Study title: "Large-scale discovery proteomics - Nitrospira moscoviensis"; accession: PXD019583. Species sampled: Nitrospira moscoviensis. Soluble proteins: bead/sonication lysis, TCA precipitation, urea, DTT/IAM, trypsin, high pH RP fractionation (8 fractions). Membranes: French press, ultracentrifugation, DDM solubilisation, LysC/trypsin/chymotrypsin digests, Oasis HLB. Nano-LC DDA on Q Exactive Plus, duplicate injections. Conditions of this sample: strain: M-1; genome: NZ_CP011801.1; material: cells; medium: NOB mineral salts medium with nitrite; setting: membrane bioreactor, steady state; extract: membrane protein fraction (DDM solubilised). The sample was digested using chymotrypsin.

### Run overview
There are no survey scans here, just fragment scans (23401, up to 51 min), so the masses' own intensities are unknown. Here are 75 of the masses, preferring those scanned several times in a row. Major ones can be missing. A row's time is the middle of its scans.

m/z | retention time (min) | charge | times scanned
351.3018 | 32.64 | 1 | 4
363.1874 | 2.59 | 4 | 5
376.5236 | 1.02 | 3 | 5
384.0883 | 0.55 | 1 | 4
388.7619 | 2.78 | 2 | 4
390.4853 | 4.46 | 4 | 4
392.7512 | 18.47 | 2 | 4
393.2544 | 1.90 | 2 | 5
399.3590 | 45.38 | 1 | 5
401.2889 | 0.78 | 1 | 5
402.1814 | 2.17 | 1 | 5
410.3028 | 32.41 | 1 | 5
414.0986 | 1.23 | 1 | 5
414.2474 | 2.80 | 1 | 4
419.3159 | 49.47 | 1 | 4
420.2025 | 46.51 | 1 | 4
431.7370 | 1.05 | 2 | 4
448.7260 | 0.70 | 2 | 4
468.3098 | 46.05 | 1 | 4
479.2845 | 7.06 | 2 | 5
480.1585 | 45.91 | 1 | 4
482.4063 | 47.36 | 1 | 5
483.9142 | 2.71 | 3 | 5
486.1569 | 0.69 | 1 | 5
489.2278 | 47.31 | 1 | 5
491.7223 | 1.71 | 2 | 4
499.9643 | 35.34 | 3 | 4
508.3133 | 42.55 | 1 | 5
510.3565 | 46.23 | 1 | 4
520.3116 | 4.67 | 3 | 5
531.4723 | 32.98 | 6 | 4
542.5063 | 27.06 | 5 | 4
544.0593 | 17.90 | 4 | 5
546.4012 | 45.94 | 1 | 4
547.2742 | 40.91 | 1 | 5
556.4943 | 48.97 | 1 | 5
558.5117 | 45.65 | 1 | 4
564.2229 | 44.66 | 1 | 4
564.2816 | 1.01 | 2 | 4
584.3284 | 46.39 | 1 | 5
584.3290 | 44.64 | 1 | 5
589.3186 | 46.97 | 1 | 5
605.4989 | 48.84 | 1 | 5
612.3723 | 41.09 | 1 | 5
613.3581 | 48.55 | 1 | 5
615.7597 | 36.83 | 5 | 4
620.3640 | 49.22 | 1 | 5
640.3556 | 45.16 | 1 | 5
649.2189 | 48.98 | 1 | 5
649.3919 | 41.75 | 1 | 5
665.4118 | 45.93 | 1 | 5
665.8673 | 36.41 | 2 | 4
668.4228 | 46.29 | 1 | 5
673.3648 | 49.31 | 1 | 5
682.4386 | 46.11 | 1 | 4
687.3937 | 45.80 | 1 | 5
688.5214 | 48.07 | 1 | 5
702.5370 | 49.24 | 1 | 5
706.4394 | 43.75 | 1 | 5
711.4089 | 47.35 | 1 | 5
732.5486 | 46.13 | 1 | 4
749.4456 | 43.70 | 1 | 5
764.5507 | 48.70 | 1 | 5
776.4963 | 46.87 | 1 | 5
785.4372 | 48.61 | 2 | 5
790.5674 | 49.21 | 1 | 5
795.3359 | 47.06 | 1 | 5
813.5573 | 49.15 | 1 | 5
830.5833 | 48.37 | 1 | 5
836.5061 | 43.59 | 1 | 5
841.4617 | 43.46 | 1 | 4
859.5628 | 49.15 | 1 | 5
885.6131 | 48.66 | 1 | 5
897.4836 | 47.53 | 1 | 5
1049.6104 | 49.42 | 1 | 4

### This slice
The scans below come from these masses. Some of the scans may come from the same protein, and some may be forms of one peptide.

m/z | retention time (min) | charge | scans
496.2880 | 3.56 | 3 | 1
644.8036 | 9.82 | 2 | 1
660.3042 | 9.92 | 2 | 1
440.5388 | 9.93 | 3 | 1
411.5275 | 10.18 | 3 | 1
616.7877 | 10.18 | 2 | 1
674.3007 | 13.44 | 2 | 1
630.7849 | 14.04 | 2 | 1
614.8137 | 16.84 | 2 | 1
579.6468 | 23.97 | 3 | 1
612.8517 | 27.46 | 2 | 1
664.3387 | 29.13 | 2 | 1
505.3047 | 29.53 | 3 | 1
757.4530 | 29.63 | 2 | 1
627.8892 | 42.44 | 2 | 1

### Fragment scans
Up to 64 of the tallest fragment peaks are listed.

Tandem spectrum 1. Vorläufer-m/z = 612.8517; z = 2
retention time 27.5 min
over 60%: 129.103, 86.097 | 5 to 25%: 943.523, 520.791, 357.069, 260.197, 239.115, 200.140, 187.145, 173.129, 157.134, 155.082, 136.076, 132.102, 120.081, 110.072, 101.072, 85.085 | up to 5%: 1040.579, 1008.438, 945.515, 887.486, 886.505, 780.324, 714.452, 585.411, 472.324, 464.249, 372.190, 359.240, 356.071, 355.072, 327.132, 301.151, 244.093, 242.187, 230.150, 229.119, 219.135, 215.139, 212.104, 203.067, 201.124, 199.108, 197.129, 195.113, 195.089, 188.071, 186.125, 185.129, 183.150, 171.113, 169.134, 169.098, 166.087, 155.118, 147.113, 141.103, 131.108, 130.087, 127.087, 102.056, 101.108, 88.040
Ions assigned: 132.102 y1 | 359.240 y3 | 472.324 y4 | 585.411 y5 | 714.452 y6 | 886.505 y8 | 943.523 y9 | 1040.579 y10 | 520.791 y10 2+ | 185.129 b2 | 157.134 a2 | 212.104 int(PGG) | 327.132 int(PGGD) | 86.097 L/I immonium | 88.040 D immonium | 102.056 E immonium
Leading candidate: IAPGGDELIARL [very high]
From: Putative Molybdate ABC transporter, periplasmic binding protein (NITMOv2_1526, A0A0K2GAG1)

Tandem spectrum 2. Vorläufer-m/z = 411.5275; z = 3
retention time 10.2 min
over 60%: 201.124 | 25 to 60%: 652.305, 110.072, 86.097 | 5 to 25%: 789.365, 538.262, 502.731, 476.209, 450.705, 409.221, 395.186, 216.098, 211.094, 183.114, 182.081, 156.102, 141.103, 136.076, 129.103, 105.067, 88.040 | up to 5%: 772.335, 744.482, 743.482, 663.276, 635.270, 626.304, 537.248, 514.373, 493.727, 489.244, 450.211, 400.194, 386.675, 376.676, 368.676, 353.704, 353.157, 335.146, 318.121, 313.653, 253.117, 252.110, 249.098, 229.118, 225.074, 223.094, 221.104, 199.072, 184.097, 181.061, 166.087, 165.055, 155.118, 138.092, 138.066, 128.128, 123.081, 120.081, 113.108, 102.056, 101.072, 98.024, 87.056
Ions assigned: 182.081 y1 | 253.117 y2 | 409.221 y3 | 538.262 y4 | 652.305 y5 | 789.365 y6 | 395.186 y6 2+ | 502.731 y8 2+ | 229.118 b2 | 772.335 y6-NH3 | 386.675 y6-NH3 2+ | 450.211 y7-H2O 2+ | 450.705 y7-NH3 2+ | 493.727 y8-H2O 2+ | 88.040 a1 | 201.124 a2 | 216.098 int(SQ) | 252.110 int(HN) | 335.146 int(SQH-H2O) | 353.157 int(SQH) | 400.194 int(NER) | 86.097 L/I immonium | 87.056 N immonium | 101.072 Q immonium | 102.056 E immonium | 110.072 H immonium | 136.076 Y immonium
Leading candidate: DLSQHNERAY [very high]
From: Ammonium transporter (amtB, A0A0K2G9S7)

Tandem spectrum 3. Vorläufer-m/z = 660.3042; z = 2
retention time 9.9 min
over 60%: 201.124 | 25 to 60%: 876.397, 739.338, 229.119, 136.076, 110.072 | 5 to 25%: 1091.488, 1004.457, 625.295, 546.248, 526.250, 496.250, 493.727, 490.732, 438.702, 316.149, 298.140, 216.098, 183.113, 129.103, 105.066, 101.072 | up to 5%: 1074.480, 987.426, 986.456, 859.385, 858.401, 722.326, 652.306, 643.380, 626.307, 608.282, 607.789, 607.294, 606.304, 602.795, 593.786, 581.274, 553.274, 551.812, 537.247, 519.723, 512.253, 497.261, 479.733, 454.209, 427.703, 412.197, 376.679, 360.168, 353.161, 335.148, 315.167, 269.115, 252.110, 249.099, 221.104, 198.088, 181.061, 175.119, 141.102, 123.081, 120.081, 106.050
Relative to scan 2, this peptide measures about 87.03 Da heavier. Recurring here: scan 2's b2. Moved by the same mass: that scan's y1 to 269.115 (y2 here), y3 to 496.250 (y4 here), y4 to 625.295 (y5 here), y5 to 739.338 (y6 here), y6 to 876.397 (y7 here).
Ions assigned: 106.050 y1 | 269.115 y2 | 496.250 y4 | 625.295 y5 | 739.338 y6 | 876.397 y7 | 438.702 y7 2+ | 1004.457 y8 | 1091.488 y9 | 546.248 y9 2+ | 602.795 y10 2+ | 229.119 b2 | 316.149 b3 | 581.274 b5 | 490.732 b8 2+ | 526.250 b9 2+ | 987.426 y8-NH3 | 493.727 y8-H2O 2+ | 537.247 y9-H2O 2+ | 593.786 y10-H2O 2+ | 298.140 b3-H2O | 201.124 a2 | 553.274 a5 | 198.088 int(SQ-H2O) | 216.098 int(SQ) | 252.110 int(HN) | 101.072 Q immonium | 110.072 H immonium | 136.076 Y immonium
Leading candidate: DLSQHNERAYS [very high]
From: Ammonium transporter (amtB, A0A0K2G9S7)

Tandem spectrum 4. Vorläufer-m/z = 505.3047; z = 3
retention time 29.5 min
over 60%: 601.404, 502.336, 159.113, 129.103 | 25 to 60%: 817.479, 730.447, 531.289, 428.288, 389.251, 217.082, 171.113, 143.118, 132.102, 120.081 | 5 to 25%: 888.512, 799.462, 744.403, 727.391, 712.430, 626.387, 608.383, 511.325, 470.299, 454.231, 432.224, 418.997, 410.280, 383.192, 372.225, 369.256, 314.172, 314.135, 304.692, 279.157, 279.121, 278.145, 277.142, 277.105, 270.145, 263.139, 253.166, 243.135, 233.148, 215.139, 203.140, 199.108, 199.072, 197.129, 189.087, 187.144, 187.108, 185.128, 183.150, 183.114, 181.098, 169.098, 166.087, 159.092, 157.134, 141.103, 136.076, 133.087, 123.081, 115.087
Ions assigned: 132.102 y1 | 233.148 y2 | 389.251 y3 | 502.336 y4 | 601.404 y5 | 730.447 y6 | 817.479 y7 | 888.512 y8 | 187.108 b2 | 428.288 b4 | 626.387 b6 | 215.139 y2-H2O | 372.225 y3-NH3 | 712.430 y6-H2O | 799.462 y7-H2O | 169.098 b2-H2O | 410.280 b4-H2O | 608.383 b6-H2O | 304.692 b6-H2O 2+ | 159.113 a2 | 171.113 int(PT-CO) | 181.098 int(PT-H2O) | 189.087 int(SE-CO) | 199.072 int(SE-H2O) | 199.108 int(PT) | 217.082 int(SE) | 270.145 int(PTA)
Leading candidate: SVKLPTASEVIRTL [very high]
From: Transcriptional regulator, MarR family (NITMOv2_3818, A0A0K2GGW6)

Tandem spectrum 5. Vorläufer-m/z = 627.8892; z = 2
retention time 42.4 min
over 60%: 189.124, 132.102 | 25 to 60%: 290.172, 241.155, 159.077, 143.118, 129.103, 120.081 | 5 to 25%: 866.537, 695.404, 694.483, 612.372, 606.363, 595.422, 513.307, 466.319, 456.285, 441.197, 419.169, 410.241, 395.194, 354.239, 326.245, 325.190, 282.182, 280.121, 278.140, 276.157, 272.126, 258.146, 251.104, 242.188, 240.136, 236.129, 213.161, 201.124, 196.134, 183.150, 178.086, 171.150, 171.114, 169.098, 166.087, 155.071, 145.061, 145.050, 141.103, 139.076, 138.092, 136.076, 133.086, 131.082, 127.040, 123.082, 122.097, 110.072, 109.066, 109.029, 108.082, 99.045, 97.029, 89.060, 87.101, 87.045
Ions assigned: 132.102 y1 | 189.124 y2 | 290.172 y3 | 241.155 b2 | 354.239 b3 | 595.422 b5 | 694.483 b6 | 866.537 b8 | 171.114 y2-H2O | 213.161 a2 | 326.245 a3 | 240.136 int(GVT-H2O) | 258.146 int(GVT) | 272.126 int(VDG) | 456.285 int(KIVD)
Leading candidate: [Formyl]-VILKIVDGVTGL [high]
From: Ammonium transporter (amtB, A0A0K2G9S7)

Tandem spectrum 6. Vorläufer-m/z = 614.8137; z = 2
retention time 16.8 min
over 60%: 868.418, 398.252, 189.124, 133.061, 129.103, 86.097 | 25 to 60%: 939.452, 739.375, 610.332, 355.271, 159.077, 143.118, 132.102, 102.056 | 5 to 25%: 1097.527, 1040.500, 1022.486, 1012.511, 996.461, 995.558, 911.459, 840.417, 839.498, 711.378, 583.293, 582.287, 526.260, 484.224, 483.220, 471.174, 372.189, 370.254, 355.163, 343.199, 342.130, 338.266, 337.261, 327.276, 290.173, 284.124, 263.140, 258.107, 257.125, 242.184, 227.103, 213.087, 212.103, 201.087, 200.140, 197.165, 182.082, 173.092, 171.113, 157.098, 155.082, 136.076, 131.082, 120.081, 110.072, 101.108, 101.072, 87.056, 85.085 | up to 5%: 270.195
Ions assigned: 132.102 y1 | 189.124 y2 | 290.173 y3 | 270.195 b2 | 398.252 b3 | 610.332 b5 | 739.375 b6 | 868.418 b7 | 939.452 b8 | 1040.500 b9 | 1097.527 b10 | 171.113 y2-H2O | 343.199 y4-H2O | 1022.486 b9-H2O | 370.254 a3 | 711.378 a6 | 840.417 a7 | 911.459 a8 | 1012.511 a9 | 342.130 int(PDE) | 471.174 int(PDEE) | 86.097 L/I immonium | 101.072 Q immonium | 102.056 E immonium
Leading candidate: RIQPDEEATGL [very high]
From: Ammonium transporter (amtB, A0A0K2G9S7)

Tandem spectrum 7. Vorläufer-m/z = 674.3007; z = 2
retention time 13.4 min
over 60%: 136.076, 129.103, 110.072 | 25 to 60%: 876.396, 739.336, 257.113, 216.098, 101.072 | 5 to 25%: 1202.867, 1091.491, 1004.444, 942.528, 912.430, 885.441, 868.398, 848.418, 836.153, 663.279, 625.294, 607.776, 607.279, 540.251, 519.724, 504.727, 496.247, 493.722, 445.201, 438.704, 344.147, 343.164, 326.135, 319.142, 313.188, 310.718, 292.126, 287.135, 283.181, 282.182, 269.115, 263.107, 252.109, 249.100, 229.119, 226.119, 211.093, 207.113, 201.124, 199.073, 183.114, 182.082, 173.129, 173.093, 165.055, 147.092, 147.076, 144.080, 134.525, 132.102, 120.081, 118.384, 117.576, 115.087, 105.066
Compared with scan 3, the neutral mass is about 27.99 Da heavier. Recurring here: scan 3's y2, y4, y5, y6, y7, y7 2+, y8 and y9. Moved by the same mass, divided by the ion's charge: scan 3's b2 to 257.113, b3 to 344.147, b8 2+ to 504.727, b9 2+ to 540.251.
Ions assigned: 269.115 y2 | 496.247 y4 | 625.294 y5 | 739.336 y6 | 876.396 y7 | 438.704 y7 2+ | 1004.444 y8 | 1091.491 y9 | 257.113 b2 | 344.147 b3 | 504.727 b8 2+ | 540.251 b9 2+ | 607.279 y5-H2O | 493.722 y8-H2O 2+ | 326.135 b3-H2O | 229.119 a2 | 173.129 int(LS-CO) | 183.114 int(LS-H2O) | 201.124 int(LS) | 216.098 int(SQ) | 252.109 int(HN) | 101.072 Q immonium | 110.072 H immonium | 136.076 Y immonium
Leading candidate: [Formyl]-DLSQHNERAYS [high]
From: Ammonium transporter (amtB, A0A0K2G9S7)

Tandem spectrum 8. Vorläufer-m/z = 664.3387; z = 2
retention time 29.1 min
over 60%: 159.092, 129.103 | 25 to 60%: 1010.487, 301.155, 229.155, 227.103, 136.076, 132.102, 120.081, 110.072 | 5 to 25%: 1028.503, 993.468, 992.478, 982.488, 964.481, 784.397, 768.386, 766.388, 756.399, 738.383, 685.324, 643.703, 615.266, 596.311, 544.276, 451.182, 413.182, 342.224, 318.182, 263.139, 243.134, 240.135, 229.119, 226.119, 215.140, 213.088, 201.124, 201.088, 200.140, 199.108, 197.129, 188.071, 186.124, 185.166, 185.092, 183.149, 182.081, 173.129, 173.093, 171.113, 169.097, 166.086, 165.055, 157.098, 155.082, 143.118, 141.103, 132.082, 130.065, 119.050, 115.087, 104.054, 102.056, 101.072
Ions assigned: 132.102 y1 | 318.182 y2 | 544.276 y4 | 1028.503 y9 | 201.088 b2 | 685.324 b7 | 784.397 b8 | 1010.487 b10 | 766.388 b8-H2O | 992.478 b10-H2O | 993.468 b10-NH3 | 102.056 a1 | 173.093 a2 | 756.399 a8 | 413.182 int(PEW) | 159.092 W immonium
Leading candidate: EAVDGRGVPEWL [very high]
From: Small ribosomal subunit protein uS4 (rpsD, A0A0K2G9P3)

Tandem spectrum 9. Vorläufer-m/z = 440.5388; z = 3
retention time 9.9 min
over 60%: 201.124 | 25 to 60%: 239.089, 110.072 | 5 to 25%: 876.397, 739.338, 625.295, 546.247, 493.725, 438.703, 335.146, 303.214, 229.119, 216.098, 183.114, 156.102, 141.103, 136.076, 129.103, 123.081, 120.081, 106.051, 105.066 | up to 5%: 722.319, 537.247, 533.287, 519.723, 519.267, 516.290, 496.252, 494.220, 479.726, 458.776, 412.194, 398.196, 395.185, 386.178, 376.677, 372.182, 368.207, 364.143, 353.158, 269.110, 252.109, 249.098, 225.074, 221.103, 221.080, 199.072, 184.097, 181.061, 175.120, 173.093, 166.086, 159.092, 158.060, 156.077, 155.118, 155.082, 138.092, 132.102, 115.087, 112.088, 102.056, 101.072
The same neutral mass as scan 3, in a different charge state and at about the same time. Recurring here: scan 3's y1, y2, y4, y5, y6, y7, y7 2+ and y9 2+.
Ions assigned: 106.051 y1 | 269.110 y2 | 496.252 y4 | 625.295 y5 | 739.338 y6 | 876.397 y7 | 438.703 y7 2+ | 546.247 y9 2+ | 229.119 b2 | 493.725 y8-H2O 2+ | 494.220 y8-NH3 2+ | 537.247 y9-H2O 2+ | 201.124 a2 | 216.098 int(SQ) | 252.109 int(HN) | 335.146 int(SQH-H2O) | 353.158 int(SQH) | 101.072 Q immonium | 102.056 E immonium | 110.072 H immonium | 112.088 R-NH3 immonium | 136.076 Y immonium
Leading candidate: DLSQHNERAYS [very high]
From: Ammonium transporter (amtB, A0A0K2G9S7)

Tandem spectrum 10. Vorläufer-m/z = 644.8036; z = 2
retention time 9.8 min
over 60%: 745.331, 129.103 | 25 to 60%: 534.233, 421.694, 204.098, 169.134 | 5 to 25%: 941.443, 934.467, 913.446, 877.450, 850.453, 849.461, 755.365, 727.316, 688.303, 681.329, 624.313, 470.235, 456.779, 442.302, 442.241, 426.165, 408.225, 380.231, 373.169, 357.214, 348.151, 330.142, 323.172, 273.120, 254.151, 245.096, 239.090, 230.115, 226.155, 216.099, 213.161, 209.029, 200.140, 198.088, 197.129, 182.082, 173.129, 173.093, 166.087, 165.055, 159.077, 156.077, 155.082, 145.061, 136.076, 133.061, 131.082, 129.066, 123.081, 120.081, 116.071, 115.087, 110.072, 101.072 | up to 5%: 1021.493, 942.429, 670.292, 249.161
Ions assigned: 133.061 y2 | 204.098 y3 | 348.151 y5 | 755.365 y10 | 534.233 b4 | 688.303 b6 | 745.331 b7 | 373.169 b7 2+ | 421.694 b8 2+ | 941.443 b9 | 273.120 y4-H2O | 330.142 y5-H2O | 470.235 b4-CH4SO | 624.313 b6-CH4SO | 670.292 b6-H2O | 681.329 b7-CH4SO | 727.316 b7-H2O | 877.450 b9-CH4SO | 934.467 b10-CH4SO | 198.088 int(GSA-H2O) | 216.099 int(GSA) | 254.151 int(GPV) | 408.225 int(PGGPV)
Leading candidate: RM[Oxidation]TEPGGPVGSAGG [very high]
From: Fumarate hydratase class II (fumC, A0A0K2GC26)

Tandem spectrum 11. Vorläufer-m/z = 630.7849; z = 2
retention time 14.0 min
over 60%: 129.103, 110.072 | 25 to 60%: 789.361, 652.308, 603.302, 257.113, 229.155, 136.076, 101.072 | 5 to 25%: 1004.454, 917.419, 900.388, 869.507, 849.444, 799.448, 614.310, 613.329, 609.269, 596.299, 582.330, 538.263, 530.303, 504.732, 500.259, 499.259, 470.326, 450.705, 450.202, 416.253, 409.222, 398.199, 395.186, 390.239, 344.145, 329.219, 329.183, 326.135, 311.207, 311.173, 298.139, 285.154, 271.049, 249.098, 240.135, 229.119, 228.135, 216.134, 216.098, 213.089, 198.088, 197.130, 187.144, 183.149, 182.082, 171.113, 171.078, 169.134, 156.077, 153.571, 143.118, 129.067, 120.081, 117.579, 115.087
Against scan 2, the neutral mass is about 27.99 Da heavier. The peaks in common include that scan's y1, y3, y4, y5, y6 and y6 2+. Shifted by that mass: that scan's b2 to 257.113.
Ions assigned: 182.082 y1 | 409.222 y3 | 538.263 y4 | 652.308 y5 | 789.361 y6 | 395.186 y6 2+ | 917.419 y7 | 1004.454 y8 | 257.113 b2 | 344.145 b3 | 609.269 b5 | 504.732 b8 2+ | 900.388 y7-NH3 | 450.202 y7-H2O 2+ | 450.705 y7-NH3 2+ | 326.135 b3-H2O | 229.119 a2 | 311.173 int(LSQ-H2O) | 329.183 int(LSQ) | 101.072 Q immonium | 110.072 H immonium | 136.076 Y immonium
Leading candidate: [Formyl]-DLSQHNERAY [high]
From: Ammonium transporter (amtB, A0A0K2G9S7)

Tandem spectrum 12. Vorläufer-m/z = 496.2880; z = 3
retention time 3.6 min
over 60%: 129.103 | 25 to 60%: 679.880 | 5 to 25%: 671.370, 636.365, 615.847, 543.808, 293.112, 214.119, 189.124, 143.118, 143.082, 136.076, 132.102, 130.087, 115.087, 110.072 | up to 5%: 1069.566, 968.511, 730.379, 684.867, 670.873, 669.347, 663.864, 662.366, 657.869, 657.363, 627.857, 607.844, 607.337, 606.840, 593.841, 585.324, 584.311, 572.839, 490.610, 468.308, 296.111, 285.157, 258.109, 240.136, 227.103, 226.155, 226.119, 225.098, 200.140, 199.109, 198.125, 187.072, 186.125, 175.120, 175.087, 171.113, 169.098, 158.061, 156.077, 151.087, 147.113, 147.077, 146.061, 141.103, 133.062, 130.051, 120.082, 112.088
Ions assigned: 147.077 y1 | 730.379 y6 | 543.808 y9 2+ | 607.844 y10 2+ | 636.365 y11 2+ | 679.880 y12 2+ | 130.051 y1-NH3 | 258.109 y2-H2O | 584.311 y5-H2O | 1069.566 y9-NH3 | 627.857 y11-NH3 2+ | 670.873 y12-H2O 2+ | 671.370 y12-NH3 2+ | 198.125 b2-H2O | 199.109 b2-NH3 | 490.610 p-NH3 3+ | 112.088 R-NH3 immonium
Leading candidate: KSGKTVRQVAREQ [very high]
From: Fumarate hydratase class II (fumC, A0A0K2GC26)

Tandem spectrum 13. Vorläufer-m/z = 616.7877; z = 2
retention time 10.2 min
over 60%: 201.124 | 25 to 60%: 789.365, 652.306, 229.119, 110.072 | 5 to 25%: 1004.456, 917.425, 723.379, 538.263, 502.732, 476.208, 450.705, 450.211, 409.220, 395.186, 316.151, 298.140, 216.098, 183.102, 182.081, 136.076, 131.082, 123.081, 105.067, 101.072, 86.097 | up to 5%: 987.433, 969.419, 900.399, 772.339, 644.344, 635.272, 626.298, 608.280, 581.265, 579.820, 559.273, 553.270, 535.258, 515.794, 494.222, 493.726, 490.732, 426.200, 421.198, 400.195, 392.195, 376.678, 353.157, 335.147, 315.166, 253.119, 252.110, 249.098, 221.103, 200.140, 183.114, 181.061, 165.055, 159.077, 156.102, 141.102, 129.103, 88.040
The same neutral mass as scan 2, at another charge and at about the same time. The peaks in common include scan 2's y1, y2, y3, y4, y5, y6, y6 2+ and y8 2+.
Ions assigned: 182.081 y1 | 253.119 y2 | 409.220 y3 | 538.263 y4 | 652.306 y5 | 789.365 y6 | 395.186 y6 2+ | 917.425 y7 | 1004.456 y8 | 502.732 y8 2+ | 559.273 y9 2+ | 229.119 b2 | 316.151 b3 | 581.265 b5 | 490.732 b8 2+ | 392.195 y3-NH3 | 772.339 y6-NH3 | 900.399 y7-NH3 | 450.211 y7-H2O 2+ | 450.705 y7-NH3 2+ | 987.433 y8-NH3 | 493.726 y8-H2O 2+ | 494.222 y8-NH3 2+ | 298.140 b3-H2O | 426.200 b4-H2O | 88.040 a1 | 201.124 a2 | 553.270 a5 | 608.280 p-NH3 2+ | 216.098 int(SQ) | 252.110 int(HN) | 335.147 int(SQH-H2O) | 353.157 int(SQH) | 400.195 int(NER) | 86.097 L/I immonium | 101.072 Q immonium | 110.072 H immonium | 136.076 Y immonium
Leading candidate: DLSQHNERAY [very high]
From: Ammonium transporter (amtB, A0A0K2G9S7)

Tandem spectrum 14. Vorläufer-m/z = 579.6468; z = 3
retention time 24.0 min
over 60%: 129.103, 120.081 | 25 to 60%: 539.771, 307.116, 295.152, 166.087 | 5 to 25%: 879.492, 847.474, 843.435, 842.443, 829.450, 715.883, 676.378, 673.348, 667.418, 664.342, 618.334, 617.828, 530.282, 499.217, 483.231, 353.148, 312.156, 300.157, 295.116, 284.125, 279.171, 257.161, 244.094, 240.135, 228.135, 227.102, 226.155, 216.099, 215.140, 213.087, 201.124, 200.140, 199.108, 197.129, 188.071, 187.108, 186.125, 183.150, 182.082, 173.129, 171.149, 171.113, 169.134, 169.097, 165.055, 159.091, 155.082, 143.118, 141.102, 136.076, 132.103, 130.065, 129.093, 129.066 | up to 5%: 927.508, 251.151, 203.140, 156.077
Ions assigned: 166.087 y1 | 279.171 y2 | 257.161 b2 | 847.474 b7 | 673.348 b12 2+ | 240.135 b2-NH3 | 829.450 b7-H2O | 927.508 b8-NH3 | 664.342 b12-H2O 2+ | 284.125 int(PEG) | 499.217 int(PEGSQ) | 120.081 F immonium
Leading candidate: KQFESKVPEGSQILF [high]
From: Protein translocase subunit SecD (secD, A0A0K2GGE0)

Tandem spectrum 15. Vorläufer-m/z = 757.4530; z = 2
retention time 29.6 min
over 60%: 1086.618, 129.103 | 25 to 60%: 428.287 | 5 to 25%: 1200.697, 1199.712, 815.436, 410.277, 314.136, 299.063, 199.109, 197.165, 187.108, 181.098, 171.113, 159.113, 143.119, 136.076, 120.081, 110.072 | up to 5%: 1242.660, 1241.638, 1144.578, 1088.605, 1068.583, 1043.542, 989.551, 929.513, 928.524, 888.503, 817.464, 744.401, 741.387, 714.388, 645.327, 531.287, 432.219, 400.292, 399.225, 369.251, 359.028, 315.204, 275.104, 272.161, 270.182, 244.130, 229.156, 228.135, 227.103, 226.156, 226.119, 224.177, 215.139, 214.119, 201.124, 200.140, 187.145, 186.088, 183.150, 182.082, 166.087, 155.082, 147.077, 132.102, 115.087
Same neutral mass as scan 4, in a different charge state and at about the same time. The peaks in common include that scan's b2, b4 and y1.
Ions assigned: 132.102 y1 | 1086.618 y10 | 1199.712 y11 | 187.108 b2 | 315.204 b3 | 428.287 b4 | 215.139 y2-H2O | 410.277 b4-H2O | 159.113 a2 | 400.292 a4
Leading candidate: SVKLPTASEVIRTL [very high]
From: Transcriptional regulator, MarR family (NITMOv2_3818, A0A0K2GGW6)

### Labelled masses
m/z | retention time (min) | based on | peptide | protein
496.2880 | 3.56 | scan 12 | KSGKTVRQVAREQ | fumC
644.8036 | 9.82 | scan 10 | RM[Oxidation]TEPGGPVGSAGG | fumC
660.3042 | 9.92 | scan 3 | DLSQHNERAYS | amtB
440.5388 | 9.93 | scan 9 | DLSQHNERAYS | amtB
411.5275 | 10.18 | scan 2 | DLSQHNERAY | amtB
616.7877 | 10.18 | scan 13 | DLSQHNERAY | amtB
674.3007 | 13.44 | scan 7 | [Formyl]-DLSQHNERAYS | amtB
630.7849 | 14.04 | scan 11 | [Formyl]-DLSQHNERAY | amtB
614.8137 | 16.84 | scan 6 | RIQPDEEATGL | amtB
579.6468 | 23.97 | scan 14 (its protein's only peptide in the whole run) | KQFESKVPEGSQILF | secD (rests on one peptide)
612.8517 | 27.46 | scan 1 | IAPGGDELIARL | Putative Molybdate ABC transporter, periplasmic binding protein (A0A0K2GAG1)
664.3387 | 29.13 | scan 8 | EAVDGRGVPEWL | rpsD
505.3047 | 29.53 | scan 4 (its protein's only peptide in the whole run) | SVKLPTASEVIRTL | Transcriptional regulator, MarR family (A0A0K2GGW6) (rests on one peptide)
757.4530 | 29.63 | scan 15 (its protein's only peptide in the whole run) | SVKLPTASEVIRTL | Transcriptional regulator, MarR family (A0A0K2GGW6) (rests on one peptide)
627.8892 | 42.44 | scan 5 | [Formyl]-VILKIVDGVTGL | amtB

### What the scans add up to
- Scans 2, 3, 5, 6, 7, 9, 11 and 13: 4 peptides of Ammonium transporter (amtB, A0A0K2G9S7). These scans cover residues 408-441 of its 441 residues.
- Scans 10 and 12: 2 peptides of Fumarate hydratase class II (fumC, A0A0K2GC26). These scans cover residues 444-456 and 472-485 of its 485 residues.